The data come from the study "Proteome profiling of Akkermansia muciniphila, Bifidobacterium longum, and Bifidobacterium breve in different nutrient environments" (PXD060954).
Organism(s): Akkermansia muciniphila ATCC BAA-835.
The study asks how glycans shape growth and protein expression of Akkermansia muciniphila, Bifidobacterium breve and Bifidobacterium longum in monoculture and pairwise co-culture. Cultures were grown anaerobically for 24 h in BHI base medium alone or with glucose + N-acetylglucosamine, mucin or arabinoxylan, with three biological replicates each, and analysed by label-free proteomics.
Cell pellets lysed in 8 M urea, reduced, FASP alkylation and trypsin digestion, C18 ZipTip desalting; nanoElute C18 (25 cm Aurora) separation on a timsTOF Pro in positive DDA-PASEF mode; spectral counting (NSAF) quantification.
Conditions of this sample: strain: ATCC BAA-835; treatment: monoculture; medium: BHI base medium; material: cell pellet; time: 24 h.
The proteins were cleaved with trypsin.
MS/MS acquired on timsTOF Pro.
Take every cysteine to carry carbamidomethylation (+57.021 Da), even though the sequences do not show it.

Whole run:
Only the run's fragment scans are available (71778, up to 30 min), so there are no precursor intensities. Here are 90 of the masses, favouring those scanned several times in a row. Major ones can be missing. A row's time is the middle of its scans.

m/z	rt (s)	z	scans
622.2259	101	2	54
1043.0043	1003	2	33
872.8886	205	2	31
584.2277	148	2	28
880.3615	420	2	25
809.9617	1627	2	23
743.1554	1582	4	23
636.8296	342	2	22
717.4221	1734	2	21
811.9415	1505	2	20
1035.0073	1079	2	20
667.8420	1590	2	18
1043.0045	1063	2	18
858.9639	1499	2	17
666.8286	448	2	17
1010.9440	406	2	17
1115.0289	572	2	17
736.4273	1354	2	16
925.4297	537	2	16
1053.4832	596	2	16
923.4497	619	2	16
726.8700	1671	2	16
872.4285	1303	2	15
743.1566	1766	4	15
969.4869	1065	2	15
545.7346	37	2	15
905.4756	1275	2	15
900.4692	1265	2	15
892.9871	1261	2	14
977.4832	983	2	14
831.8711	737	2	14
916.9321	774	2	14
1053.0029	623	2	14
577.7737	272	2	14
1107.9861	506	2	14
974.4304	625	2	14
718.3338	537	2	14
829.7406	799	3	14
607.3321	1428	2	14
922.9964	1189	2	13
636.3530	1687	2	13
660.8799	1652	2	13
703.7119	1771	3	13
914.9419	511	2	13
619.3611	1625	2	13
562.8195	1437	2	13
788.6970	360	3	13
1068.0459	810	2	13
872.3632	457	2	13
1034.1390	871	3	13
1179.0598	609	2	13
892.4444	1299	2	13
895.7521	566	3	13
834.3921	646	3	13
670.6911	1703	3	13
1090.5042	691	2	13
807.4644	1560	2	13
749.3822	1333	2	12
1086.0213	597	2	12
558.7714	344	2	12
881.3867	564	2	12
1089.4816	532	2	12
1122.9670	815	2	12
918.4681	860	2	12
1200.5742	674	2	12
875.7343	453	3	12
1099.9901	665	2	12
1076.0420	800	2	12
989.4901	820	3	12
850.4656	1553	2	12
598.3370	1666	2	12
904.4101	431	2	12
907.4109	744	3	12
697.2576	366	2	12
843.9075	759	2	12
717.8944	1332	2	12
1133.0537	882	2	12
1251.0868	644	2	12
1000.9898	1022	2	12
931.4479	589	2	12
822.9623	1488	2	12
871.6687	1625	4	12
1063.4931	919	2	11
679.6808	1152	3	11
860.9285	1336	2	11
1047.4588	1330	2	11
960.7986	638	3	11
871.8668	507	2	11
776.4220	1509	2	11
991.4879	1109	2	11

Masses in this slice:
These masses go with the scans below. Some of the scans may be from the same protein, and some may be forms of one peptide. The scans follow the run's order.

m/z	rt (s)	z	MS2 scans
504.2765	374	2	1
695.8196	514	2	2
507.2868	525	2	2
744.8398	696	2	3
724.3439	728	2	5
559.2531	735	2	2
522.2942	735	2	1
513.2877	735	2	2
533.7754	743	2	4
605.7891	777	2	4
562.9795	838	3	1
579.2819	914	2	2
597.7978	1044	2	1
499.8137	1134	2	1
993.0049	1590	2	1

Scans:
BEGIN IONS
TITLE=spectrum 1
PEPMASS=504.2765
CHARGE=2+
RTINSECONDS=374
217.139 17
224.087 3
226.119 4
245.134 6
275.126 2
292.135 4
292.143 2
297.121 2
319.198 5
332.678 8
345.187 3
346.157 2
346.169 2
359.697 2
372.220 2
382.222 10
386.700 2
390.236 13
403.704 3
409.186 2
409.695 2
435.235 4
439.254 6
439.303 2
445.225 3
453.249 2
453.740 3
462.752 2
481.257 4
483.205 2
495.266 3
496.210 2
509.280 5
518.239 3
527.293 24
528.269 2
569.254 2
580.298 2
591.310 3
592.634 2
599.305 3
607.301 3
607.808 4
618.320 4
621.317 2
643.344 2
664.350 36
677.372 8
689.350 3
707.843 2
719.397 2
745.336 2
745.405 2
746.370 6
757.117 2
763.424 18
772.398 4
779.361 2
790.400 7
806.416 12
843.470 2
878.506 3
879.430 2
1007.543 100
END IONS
Ions assigned:
319.198 → y3 +TAK
390.236 → y4 +A
527.293 → y5 +H
664.350 → y6 +H
332.678 → y6²⁺
763.424 → y7 +V
245.134 → b2 +ML
481.257 → b4 +VH
618.320 → b5 +H
689.350 → b6 +A
345.187 → b6²⁺
790.400 → b7 +T
372.220 → y4-H2O
509.280 → y5-H2O
745.405 → y7-H2O
772.398 → b7-H2O
386.700 → b7-H2O²⁺
217.139 → a2
495.266 → prec-H2O²⁺
1007.543 → prec
275.126 → internal HH
Best match: MLVHHATAK
Est. probability: 0.99
Protein: UDP-N-acetylmuramoyl-L-alanyl-D-glutamate--2,6-diaminopimelate ligase (murE, B2UPL3)

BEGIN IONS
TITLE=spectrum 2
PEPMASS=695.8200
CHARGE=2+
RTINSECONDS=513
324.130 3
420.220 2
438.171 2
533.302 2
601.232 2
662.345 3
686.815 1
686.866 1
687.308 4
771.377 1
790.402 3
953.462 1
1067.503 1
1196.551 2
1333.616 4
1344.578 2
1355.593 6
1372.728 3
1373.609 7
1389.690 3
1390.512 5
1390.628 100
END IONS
Ions assigned:
420.220 → y4
533.302 → y5 +L
662.345 → y6 +E
790.402 → y7 +Q
953.462 → y8 +Y
1067.503 → y9 +N
1196.551 → y10 +E
1333.616 → y11 +H
324.130 → b3 +GHE
438.171 → b4 +N
601.232 → b5 +Y
686.815 → prec-H2O²⁺
687.308 → prec-NH3²⁺
1390.628 → prec
Best match: GHENYQELSTGR
Est. probability: 0.99
Protein: UDP-N-acetylmuramoyl-L-alanyl-D-glutamate--2,6-diaminopimelate ligase (murE, B2UPL3)

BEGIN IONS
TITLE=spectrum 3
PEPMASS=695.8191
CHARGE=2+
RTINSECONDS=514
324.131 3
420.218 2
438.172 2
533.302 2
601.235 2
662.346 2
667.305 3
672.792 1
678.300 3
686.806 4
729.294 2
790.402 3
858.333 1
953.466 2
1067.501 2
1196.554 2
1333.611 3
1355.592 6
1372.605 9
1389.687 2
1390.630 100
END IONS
Same precursor as scan 2 and at about the same time. Recurring here: that scan's y4, y5, y6, y7, y8, y9, y10 and y11.
Ions assigned:
420.218 → y4
533.302 → y5 +L
662.346 → y6 +E
790.402 → y7 +Q
953.466 → y8 +Y
1067.501 → y9 +N
1196.554 → y10 +E
1333.611 → y11 +H
667.305 → y11²⁺
324.131 → b3 +GHE
438.172 → b4 +N
601.235 → b5 +Y
729.294 → b6 +Q
858.333 → b7 +E
686.806 → prec-H2O²⁺
1390.630 → prec
Best match: GHENYQELSTGR
Est. probability: 0.99
Protein: UDP-N-acetylmuramoyl-L-alanyl-D-glutamate--2,6-diaminopimelate ligase (murE, B2UPL3)

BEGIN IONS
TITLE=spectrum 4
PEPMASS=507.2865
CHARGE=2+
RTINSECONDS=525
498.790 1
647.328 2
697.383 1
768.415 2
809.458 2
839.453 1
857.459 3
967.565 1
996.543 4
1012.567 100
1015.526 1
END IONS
Ions assigned:
647.328 → y7
857.459 → y9 +PL
697.383 → b7
768.415 → b8 +A
839.453 → b9 +A
Best match: RPLMGAAAAR
Est. probability: 0.90
Protein: UDP-N-acetylmuramoyl-L-alanyl-D-glutamate--2,6-diaminopimelate ligase (murE, B2UPL3)

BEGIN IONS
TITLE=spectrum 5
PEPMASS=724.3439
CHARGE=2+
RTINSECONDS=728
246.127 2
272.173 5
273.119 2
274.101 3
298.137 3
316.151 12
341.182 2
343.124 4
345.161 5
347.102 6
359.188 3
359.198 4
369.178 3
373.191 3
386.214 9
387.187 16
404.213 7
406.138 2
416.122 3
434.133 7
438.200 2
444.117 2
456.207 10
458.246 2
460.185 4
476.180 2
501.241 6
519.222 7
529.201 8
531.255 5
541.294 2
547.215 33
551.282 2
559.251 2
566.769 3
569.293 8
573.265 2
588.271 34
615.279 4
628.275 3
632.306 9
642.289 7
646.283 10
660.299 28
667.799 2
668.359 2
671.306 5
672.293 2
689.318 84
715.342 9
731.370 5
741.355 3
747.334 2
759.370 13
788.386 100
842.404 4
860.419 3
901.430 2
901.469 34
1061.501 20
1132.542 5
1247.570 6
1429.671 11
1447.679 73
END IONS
Ions assigned:
272.173 → y2 +PR
386.214 → y3 +N
501.241 → y4 +D
588.271 → y5 +S
689.318 → y6 +T
345.161 → y6²⁺
788.386 → y7 +V
901.469 → y8 +I
1061.501 → y9 +C
531.255 → y9²⁺
1132.542 → y10 +A
566.769 → y10²⁺
1247.570 → y11 +D
667.799 → y12²⁺ +S
316.151 → b3 +LSD
387.187 → b4 +A
547.215 → b5 +C
660.299 → b6 +I
759.370 → b7 +V
860.419 → b8 +T
671.306 → y6-H2O
672.293 → y6-NH3
615.279 → y11-H2O²⁺
298.137 → b3-H2O
369.178 → b4-H2O
529.201 → b5-H2O
642.289 → b6-H2O
741.355 → b7-H2O
842.404 → b8-H2O
519.222 → a5
632.306 → a6
731.370 → a7
715.342 → prec-H2O²⁺
1447.679 → prec
274.101 → internal SDA
347.102 → internal DAC
373.191 → internal CIV
434.133 → internal SDAC
460.185 → internal DACI
Best match: LSDACIVTSDNPR
Est. probability: 0.99
Protein: UDP-N-acetylmuramoyl-L-alanyl-D-glutamate--2,6-diaminopimelate ligase (murE, B2UPL3)

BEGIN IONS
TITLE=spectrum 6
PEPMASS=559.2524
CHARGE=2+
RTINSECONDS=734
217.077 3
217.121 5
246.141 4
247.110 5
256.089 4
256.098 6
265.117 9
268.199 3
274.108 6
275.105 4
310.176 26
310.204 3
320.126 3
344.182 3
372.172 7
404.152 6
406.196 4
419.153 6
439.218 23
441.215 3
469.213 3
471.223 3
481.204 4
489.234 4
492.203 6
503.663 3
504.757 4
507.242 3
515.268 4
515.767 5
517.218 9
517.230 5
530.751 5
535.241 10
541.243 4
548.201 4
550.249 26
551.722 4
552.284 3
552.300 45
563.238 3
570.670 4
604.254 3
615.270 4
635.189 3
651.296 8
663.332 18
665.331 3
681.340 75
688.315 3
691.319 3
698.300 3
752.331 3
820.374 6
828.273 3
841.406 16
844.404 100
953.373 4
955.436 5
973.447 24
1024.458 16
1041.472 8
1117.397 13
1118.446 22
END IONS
Ions assigned:
310.176 → y2 +YK
439.218 → y3 +E
552.300 → y4 +L
681.340 → y5 +E
844.404 → y6 +Y
973.447 → y7 +E
530.751 → y8²⁺ +S
274.108 → b3 +GSE
663.332 → y5-H2O
955.436 → y7-H2O
256.089 → b3-H2O
419.153 → b4-H2O
548.201 → b5-H2O
953.373 → b8-H2O
550.249 → prec-H2O²⁺
372.172 → internal ELE
406.196 → internal YEL
535.241 → internal EYEL
Best match: GSEYELEYK
Est. probability: 0.99
Protein: UDP-N-acetylmuramoyl-L-alanyl-D-glutamate--2,6-diaminopimelate ligase (murE, B2UPL3)

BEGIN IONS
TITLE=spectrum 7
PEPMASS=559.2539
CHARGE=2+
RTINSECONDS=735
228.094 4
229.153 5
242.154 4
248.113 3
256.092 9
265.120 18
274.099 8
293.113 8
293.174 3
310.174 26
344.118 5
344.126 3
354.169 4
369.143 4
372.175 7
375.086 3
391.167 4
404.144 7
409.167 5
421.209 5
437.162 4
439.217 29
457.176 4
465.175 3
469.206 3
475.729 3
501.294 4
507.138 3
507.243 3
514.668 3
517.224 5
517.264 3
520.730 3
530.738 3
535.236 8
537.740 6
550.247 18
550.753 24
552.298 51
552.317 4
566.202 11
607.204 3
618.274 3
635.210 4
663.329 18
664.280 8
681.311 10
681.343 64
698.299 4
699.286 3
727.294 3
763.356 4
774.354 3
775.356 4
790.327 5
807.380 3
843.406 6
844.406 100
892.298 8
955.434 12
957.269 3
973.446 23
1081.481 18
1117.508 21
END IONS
Same precursor as scan 6 and at about the same time. Recurring here: scan 6's b3, y2, y3, y4, y5, y6 and y7.
Ions assigned:
310.174 → y2 +YK
439.217 → y3 +E
552.298 → y4 +L
681.343 → y5 +E
844.406 → y6 +Y
973.446 → y7 +E
530.738 → y8²⁺ +S
274.099 → b3 +GSE
437.162 → b4 +Y
566.202 → b5 +E
421.209 → y3-H2O
663.329 → y5-H2O
955.434 → y7-H2O
256.092 → b3-H2O
790.327 → b7-H2O
409.167 → a4
550.247 → prec-H2O²⁺
550.753 → prec-NH3²⁺
293.113 → internal EY
372.175 → internal ELE
535.236 → internal EYEL
Best match: GSEYELEYK
Est. probability: 0.99
Protein: UDP-N-acetylmuramoyl-L-alanyl-D-glutamate--2,6-diaminopimelate ligase (murE, B2UPL3)

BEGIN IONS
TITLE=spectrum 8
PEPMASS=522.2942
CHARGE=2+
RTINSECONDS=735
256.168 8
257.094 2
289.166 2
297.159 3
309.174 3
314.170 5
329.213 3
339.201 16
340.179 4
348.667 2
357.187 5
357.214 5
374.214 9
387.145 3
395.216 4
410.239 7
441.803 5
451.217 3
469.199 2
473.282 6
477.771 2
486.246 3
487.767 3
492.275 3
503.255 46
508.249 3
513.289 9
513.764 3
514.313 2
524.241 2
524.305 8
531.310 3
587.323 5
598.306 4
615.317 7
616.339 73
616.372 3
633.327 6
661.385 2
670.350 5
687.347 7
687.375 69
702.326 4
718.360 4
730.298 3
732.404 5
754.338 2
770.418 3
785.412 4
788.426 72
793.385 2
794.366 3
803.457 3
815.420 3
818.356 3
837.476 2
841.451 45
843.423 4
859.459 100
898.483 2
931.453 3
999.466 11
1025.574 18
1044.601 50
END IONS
Ions assigned:
374.214 → y3 +QAR
503.255 → y4 +E
616.339 → y5 +I
687.375 → y6 +A
788.426 → y7 +T
859.459 → y8 +A
256.168 → b3 +AIA
357.214 → b4 +T
357.187 → y3-NH3
670.350 → y6-NH3
770.418 → y7-H2O
841.451 → y8-H2O
477.771 → y9-H2O²⁺
339.201 → b4-H2O
410.239 → b5-H2O
513.289 → prec-H2O²⁺
314.170 → internal AIE
Best match: AIATAIEQAR
Est. probability: 0.99
Protein: UDP-N-acetylmuramoyl-L-alanyl-D-glutamate--2,6-diaminopimelate ligase (murE, B2UPL3)

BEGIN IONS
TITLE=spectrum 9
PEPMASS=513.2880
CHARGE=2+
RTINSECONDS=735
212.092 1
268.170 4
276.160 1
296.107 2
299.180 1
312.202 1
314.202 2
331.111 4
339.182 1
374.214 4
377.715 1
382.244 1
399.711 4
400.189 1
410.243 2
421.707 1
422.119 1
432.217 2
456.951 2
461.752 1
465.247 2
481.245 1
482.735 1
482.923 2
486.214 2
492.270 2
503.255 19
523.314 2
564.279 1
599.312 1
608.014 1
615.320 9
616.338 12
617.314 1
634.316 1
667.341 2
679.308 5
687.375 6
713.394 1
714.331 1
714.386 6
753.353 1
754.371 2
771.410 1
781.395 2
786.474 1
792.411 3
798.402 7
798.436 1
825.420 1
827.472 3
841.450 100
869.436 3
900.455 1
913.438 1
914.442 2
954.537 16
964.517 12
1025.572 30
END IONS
Against scan 8, this peptide measures about 18.01 Da lighter. Shared peaks include scan 8's y3, y4, y5 and y6. Moved by the same mass: scan 8's y8 to 841.450.
Ions assigned:
374.214 → y3 +QAR
503.255 → y4 +E
616.338 → y5 +I
687.375 → y6 +A
841.450 → y8 +AT[-18.0106]
954.537 → y9 +I
410.243 → b5
599.312 → y5-NH3
382.244 → a5
1025.572 → prec
Best match: AIAT[-18.0106]AIEQAR
Est. probability: 0.85
Protein: UDP-N-acetylmuramoyl-L-alanyl-D-glutamate--2,6-diaminopimelate ligase (murE, B2UPL3)

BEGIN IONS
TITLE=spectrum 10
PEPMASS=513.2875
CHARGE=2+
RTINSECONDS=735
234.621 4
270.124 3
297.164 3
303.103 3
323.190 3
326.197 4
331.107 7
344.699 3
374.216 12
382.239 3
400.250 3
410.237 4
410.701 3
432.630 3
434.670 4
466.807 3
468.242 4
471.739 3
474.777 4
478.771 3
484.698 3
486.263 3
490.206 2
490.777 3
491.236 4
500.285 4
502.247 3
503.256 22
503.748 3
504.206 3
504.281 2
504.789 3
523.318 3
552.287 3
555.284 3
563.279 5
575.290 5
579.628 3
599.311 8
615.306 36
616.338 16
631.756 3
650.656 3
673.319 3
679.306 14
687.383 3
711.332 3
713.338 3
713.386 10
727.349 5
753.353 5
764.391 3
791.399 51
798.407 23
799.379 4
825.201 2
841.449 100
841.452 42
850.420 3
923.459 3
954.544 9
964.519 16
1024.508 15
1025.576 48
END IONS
The same precursor as scan 9 and at about the same time. Shared peaks include that scan's b5, y3, y4, y5, y6, y8 and y9.
Ions assigned:
374.216 → y3 +QAR
503.256 → y4 +E
616.338 → y5 +I
687.383 → y6 +A
841.452 → y8 +AT[-18.0106]
954.544 → y9 +I
410.237 → b5
523.318 → b6 +I
599.311 → y5-NH3
504.281 → prec-H2O²⁺
1025.576 → prec
Best match: AIAT[-18.0106]AIEQAR
Est. probability: 0.85
Protein: UDP-N-acetylmuramoyl-L-alanyl-D-glutamate--2,6-diaminopimelate ligase (murE, B2UPL3)

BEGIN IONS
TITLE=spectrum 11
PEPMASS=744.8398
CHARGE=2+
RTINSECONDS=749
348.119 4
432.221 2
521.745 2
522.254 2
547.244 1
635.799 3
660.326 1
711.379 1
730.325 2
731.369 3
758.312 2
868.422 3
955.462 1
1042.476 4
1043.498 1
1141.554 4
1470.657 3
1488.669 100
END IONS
Ions assigned:
432.221 → y3 +QER
547.244 → y4 +D
660.326 → y5 +L
731.369 → y6 +A
868.422 → y7 +H
955.462 → y8 +S
1042.476 → y9 +S
521.745 → y9²⁺
1141.554 → y10 +V
635.799 → y11²⁺ +E
348.119 → b3 +SME
758.312 → b7
1488.669 → prec
Best match: SMEVSSHALDQER
Est. probability: 0.99
Protein: UDP-N-acetylmuramoyl-L-alanyl-D-glutamate--2,6-diaminopimelate ligase (murE, B2UPL3)

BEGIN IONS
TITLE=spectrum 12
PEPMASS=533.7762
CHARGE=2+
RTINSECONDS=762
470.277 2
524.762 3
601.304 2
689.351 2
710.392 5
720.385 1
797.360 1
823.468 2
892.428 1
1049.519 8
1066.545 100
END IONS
Ions assigned:
797.360 → y7
470.277 → b4
601.304 → b5 +M
892.428 → b8 +FSG
524.762 → prec-H2O²⁺
1066.545 → prec
Best match: RLAEMFSGR
Est. probability: 0.90
Protein: UDP-N-acetylmuramoyl-L-alanyl-D-glutamate--2,6-diaminopimelate ligase (murE, B2UPL3)

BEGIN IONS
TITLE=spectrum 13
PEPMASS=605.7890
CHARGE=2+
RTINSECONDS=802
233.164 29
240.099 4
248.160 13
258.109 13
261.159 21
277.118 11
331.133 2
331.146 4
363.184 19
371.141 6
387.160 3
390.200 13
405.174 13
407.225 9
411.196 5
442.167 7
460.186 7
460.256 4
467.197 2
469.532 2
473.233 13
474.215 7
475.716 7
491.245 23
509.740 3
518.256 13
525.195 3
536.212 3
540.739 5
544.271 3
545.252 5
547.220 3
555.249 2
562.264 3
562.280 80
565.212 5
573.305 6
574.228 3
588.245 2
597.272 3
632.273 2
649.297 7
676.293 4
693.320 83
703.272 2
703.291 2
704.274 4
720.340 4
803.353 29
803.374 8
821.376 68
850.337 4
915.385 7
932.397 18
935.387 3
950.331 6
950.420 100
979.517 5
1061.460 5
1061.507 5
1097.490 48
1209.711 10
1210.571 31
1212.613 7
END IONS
Ions assigned:
248.160 → y2 +TK
363.184 → y3 +D
491.245 → y4 +Q
562.280 → y5 +A
693.320 → y6 +M
821.376 → y7 +Q
411.196 → y7²⁺
950.420 → y8 +E
475.716 → y8²⁺
1097.490 → y9 +F
261.159 → b2 +LF
390.200 → b3 +E
518.256 → b4 +Q
649.297 → b5 +M
720.340 → b6 +A
473.233 → y4-H2O
474.215 → y4-NH3
544.271 → y5-H2O
545.252 → y5-NH3
676.293 → y6-NH3
803.374 → y7-H2O
932.397 → y8-H2O
467.197 → y8-NH3²⁺
540.739 → y9-NH3²⁺
632.273 → b5-NH3
233.164 → a2
597.272 → prec-NH3²⁺
1210.571 → prec
240.099 → internal EQ-H2O
258.109 → internal EQ
277.118 → internal FE
405.174 → internal FEQ
460.186 → internal EQMA
536.212 → internal FEQM
Best match: LFEQMAQDTK
Est. probability: 0.99
Protein: UDP-N-acetylmuramoyl-L-alanyl-D-glutamate--2,6-diaminopimelate ligase (murE, B2UPL3)

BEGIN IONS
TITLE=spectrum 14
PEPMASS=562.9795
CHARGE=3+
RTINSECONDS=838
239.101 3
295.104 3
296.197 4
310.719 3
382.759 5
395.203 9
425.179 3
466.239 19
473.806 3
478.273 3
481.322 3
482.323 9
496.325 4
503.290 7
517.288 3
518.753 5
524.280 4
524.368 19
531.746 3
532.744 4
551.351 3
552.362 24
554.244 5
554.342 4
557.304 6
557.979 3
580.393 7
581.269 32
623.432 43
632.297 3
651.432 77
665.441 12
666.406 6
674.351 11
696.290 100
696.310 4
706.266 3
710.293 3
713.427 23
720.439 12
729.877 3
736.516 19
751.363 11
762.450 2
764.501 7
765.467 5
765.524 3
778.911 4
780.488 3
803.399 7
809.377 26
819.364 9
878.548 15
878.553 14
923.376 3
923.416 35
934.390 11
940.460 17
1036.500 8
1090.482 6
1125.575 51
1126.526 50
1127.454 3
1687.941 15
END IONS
Ions assigned:
395.203 → y3 +YGR
466.239 → y4 +A
581.269 → y5 +D
696.290 → y6 +D
809.377 → y7 +I
923.416 → y8 +N
1036.500 → y9 +I
518.753 → y9²⁺
481.322 → b4
552.362 → b5 +A
651.432 → b6 +V
764.501 → b7 +I
382.759 → b7²⁺
878.553 → b8 +N
496.325 → b9²⁺ +I
524.368 → a5
623.432 → a6
736.516 → a7
557.304 → prec-NH3³⁺
Best match: RKPVAVINIDDAYGR
Est. probability: 0.99
Protein: UDP-N-acetylmuramoyl-L-alanyl-D-glutamate--2,6-diaminopimelate ligase (murE, B2UPL3)

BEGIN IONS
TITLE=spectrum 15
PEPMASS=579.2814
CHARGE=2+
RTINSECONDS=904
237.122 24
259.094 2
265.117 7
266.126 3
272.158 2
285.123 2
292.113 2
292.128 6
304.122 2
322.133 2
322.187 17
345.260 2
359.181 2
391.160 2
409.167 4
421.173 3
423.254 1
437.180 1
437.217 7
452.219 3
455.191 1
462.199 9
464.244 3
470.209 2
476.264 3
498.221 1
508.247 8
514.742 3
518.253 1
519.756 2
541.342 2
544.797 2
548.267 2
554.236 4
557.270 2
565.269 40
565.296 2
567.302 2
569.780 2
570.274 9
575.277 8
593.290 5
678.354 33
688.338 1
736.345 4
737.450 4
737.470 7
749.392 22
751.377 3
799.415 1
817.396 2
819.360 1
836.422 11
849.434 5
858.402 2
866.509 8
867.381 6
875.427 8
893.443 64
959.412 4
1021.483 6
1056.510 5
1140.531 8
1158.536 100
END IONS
Ions assigned:
322.187 → y2 +FR
437.217 → y3 +D
508.247 → y4 +A
565.269 → y5 +G
678.354 → y6 +L
749.392 → y7 +A
836.422 → y8 +S
893.443 → y9 +G
1056.510 → y10 +Y
265.117 → b2 +TY
409.167 → b4 +GS
593.290 → b6 +AL
875.427 → y9-H2O
519.756 → y10-H2O²⁺
391.160 → b4-H2O
462.199 → b5-H2O
575.277 → b6-H2O
237.122 → a2
565.296 → a6
570.274 → prec-H2O²⁺
272.158 → internal SAL
Best match: TYGSALGADFR
Est. probability: 0.99
Protein: UDP-N-acetylmuramoyl-L-alanyl-D-glutamate--2,6-diaminopimelate ligase (murE, B2UPL3)

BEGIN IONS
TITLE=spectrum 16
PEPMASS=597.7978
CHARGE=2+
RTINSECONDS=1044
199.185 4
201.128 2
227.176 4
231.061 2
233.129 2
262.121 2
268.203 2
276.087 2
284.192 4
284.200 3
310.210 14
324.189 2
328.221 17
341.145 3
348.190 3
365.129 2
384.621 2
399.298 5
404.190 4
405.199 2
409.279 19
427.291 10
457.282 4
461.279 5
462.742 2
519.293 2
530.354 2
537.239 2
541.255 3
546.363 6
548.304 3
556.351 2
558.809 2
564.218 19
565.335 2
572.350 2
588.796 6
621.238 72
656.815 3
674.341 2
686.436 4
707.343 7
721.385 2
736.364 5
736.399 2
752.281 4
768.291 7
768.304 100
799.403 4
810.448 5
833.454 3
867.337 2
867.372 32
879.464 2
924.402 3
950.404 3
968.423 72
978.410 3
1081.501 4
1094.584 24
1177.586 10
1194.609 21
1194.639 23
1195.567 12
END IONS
Ions assigned:
404.190 → y4
564.218 → y5 +C
621.238 → y6 +G
768.304 → y7 +F
867.372 → y8 +V
968.423 → y9 +T
1081.501 → y10 +I
541.255 → y10²⁺
227.176 → b2 +LI
328.221 → b3 +T
427.291 → b4 +V
950.404 → y9-H2O
310.210 → b3-H2O
409.279 → b4-H2O
556.351 → b5-H2O
588.796 → prec-H2O²⁺
348.190 → internal TVF
365.129 → internal FGC
Best match: LITVFGCGGDR
Est. probability: 0.99
Protein: UDP-N-acetylmuramoyl-L-alanyl-D-glutamate--2,6-diaminopimelate ligase (murE, B2UPL3)

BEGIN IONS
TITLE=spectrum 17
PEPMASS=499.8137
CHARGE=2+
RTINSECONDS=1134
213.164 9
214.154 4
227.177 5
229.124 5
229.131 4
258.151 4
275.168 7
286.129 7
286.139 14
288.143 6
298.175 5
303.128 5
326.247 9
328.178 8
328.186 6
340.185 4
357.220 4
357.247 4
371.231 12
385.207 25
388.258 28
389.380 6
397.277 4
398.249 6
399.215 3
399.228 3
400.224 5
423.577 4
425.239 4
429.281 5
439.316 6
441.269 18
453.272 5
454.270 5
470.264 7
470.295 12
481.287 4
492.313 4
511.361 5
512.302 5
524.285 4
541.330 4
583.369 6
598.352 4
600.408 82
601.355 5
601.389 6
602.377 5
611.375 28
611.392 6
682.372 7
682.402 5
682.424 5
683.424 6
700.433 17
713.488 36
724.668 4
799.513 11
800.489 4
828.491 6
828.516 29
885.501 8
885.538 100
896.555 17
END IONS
Ions assigned:
275.168 → y3 +AGK
388.258 → y4 +I
600.408 → y6 +VL
713.488 → y7 +I
357.247 → y7²⁺
828.516 → y8 +D
885.538 → y9 +G
286.139 → b3 +LGD
399.228 → b4 +I
611.375 → b6 +VL
371.231 → y4-NH3
227.177 → internal LI
328.186 → internal DIV
385.207 → internal GDIV
397.277 → internal VLIA
441.269 → internal DIVL
Best match: LGDIVLIAGK
Est. probability: 0.99
Protein: UDP-N-acetylmuramoyl-L-alanyl-D-glutamate--2,6-diaminopimelate ligase (murE, B2UPL3)

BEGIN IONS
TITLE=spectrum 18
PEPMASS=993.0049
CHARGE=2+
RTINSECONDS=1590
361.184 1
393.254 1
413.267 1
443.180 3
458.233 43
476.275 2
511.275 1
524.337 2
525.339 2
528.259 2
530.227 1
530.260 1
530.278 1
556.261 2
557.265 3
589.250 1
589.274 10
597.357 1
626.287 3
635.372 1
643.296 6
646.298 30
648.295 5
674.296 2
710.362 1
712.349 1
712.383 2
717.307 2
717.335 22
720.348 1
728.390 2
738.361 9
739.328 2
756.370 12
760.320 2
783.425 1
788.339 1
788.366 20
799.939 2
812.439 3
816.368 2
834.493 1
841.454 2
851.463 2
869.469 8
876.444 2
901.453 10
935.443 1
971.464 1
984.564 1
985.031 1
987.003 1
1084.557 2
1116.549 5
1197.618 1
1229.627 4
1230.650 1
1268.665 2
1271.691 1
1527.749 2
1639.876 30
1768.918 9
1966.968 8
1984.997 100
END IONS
Ions assigned:
361.184 → y3 +EGR
458.233 → y4 +P
589.274 → y5 +M
646.298 → y6 +G
717.335 → y7 +A
788.366 → y8 +A
901.453 → y9 +I
1116.549 → y11 +SQ
1229.627 → y12 +I
1639.876 → y16
1768.918 → y17 +E
443.180 → b4
556.261 → b5 +L
643.296 → b6 +S
756.370 → b7 +I
869.469 → b8 +I
1084.557 → b10 +SQ
1197.618 → b11 +I
1268.665 → b12 +A
1527.749 → b15 +AGM
876.444 → y17-NH3²⁺
738.361 → b7-H2O
851.463 → b8-H2O
1984.997 → prec
Best match: SEEPLSIISQIAAGMPEGR
Est. probability: 0.99
Protein: UDP-N-acetylmuramoyl-L-alanyl-D-glutamate--2,6-diaminopimelate ligase (murE, B2UPL3)

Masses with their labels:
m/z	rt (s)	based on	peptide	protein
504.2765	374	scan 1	MLVHHATAK	murE
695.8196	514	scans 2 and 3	GHENYQELSTGR	murE
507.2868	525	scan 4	RPLMGAAAAR	murE
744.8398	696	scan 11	SMEVSSHALDQER	murE
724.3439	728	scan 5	LSDACIVTSDNPR	murE
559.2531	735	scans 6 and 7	GSEYELEYK	murE
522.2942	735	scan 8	AIATAIEQAR	murE
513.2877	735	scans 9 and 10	AIAT[-18.0106]AIEQAR	murE
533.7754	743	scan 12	RLAEMFSGR	murE
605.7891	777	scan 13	LFEQMAQDTK	murE
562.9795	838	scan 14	RKPVAVINIDDAYGR	murE
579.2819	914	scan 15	TYGSALGADFR	murE
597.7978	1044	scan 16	LITVFGCGGDR	murE
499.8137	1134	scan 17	LGDIVLIAGK	murE
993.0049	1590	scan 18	SEEPLSIISQIAAGMPEGR	murE

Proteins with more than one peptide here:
- Scans 1, 2, 3, 4, 5, 6, 7, 8, 9, 10, 11, 12, 13, 14, 15, 16, 17 and 18: 14 peptides of UDP-N-acetylmuramoyl-L-alanyl-D-glutamate--2,6-diaminopimelate ligase (murE, B2UPL3). These scans cover residues 178-190, 225-234, 237-260, 265-293, 380-390, 395-436 and 446-477 of its 501 residues.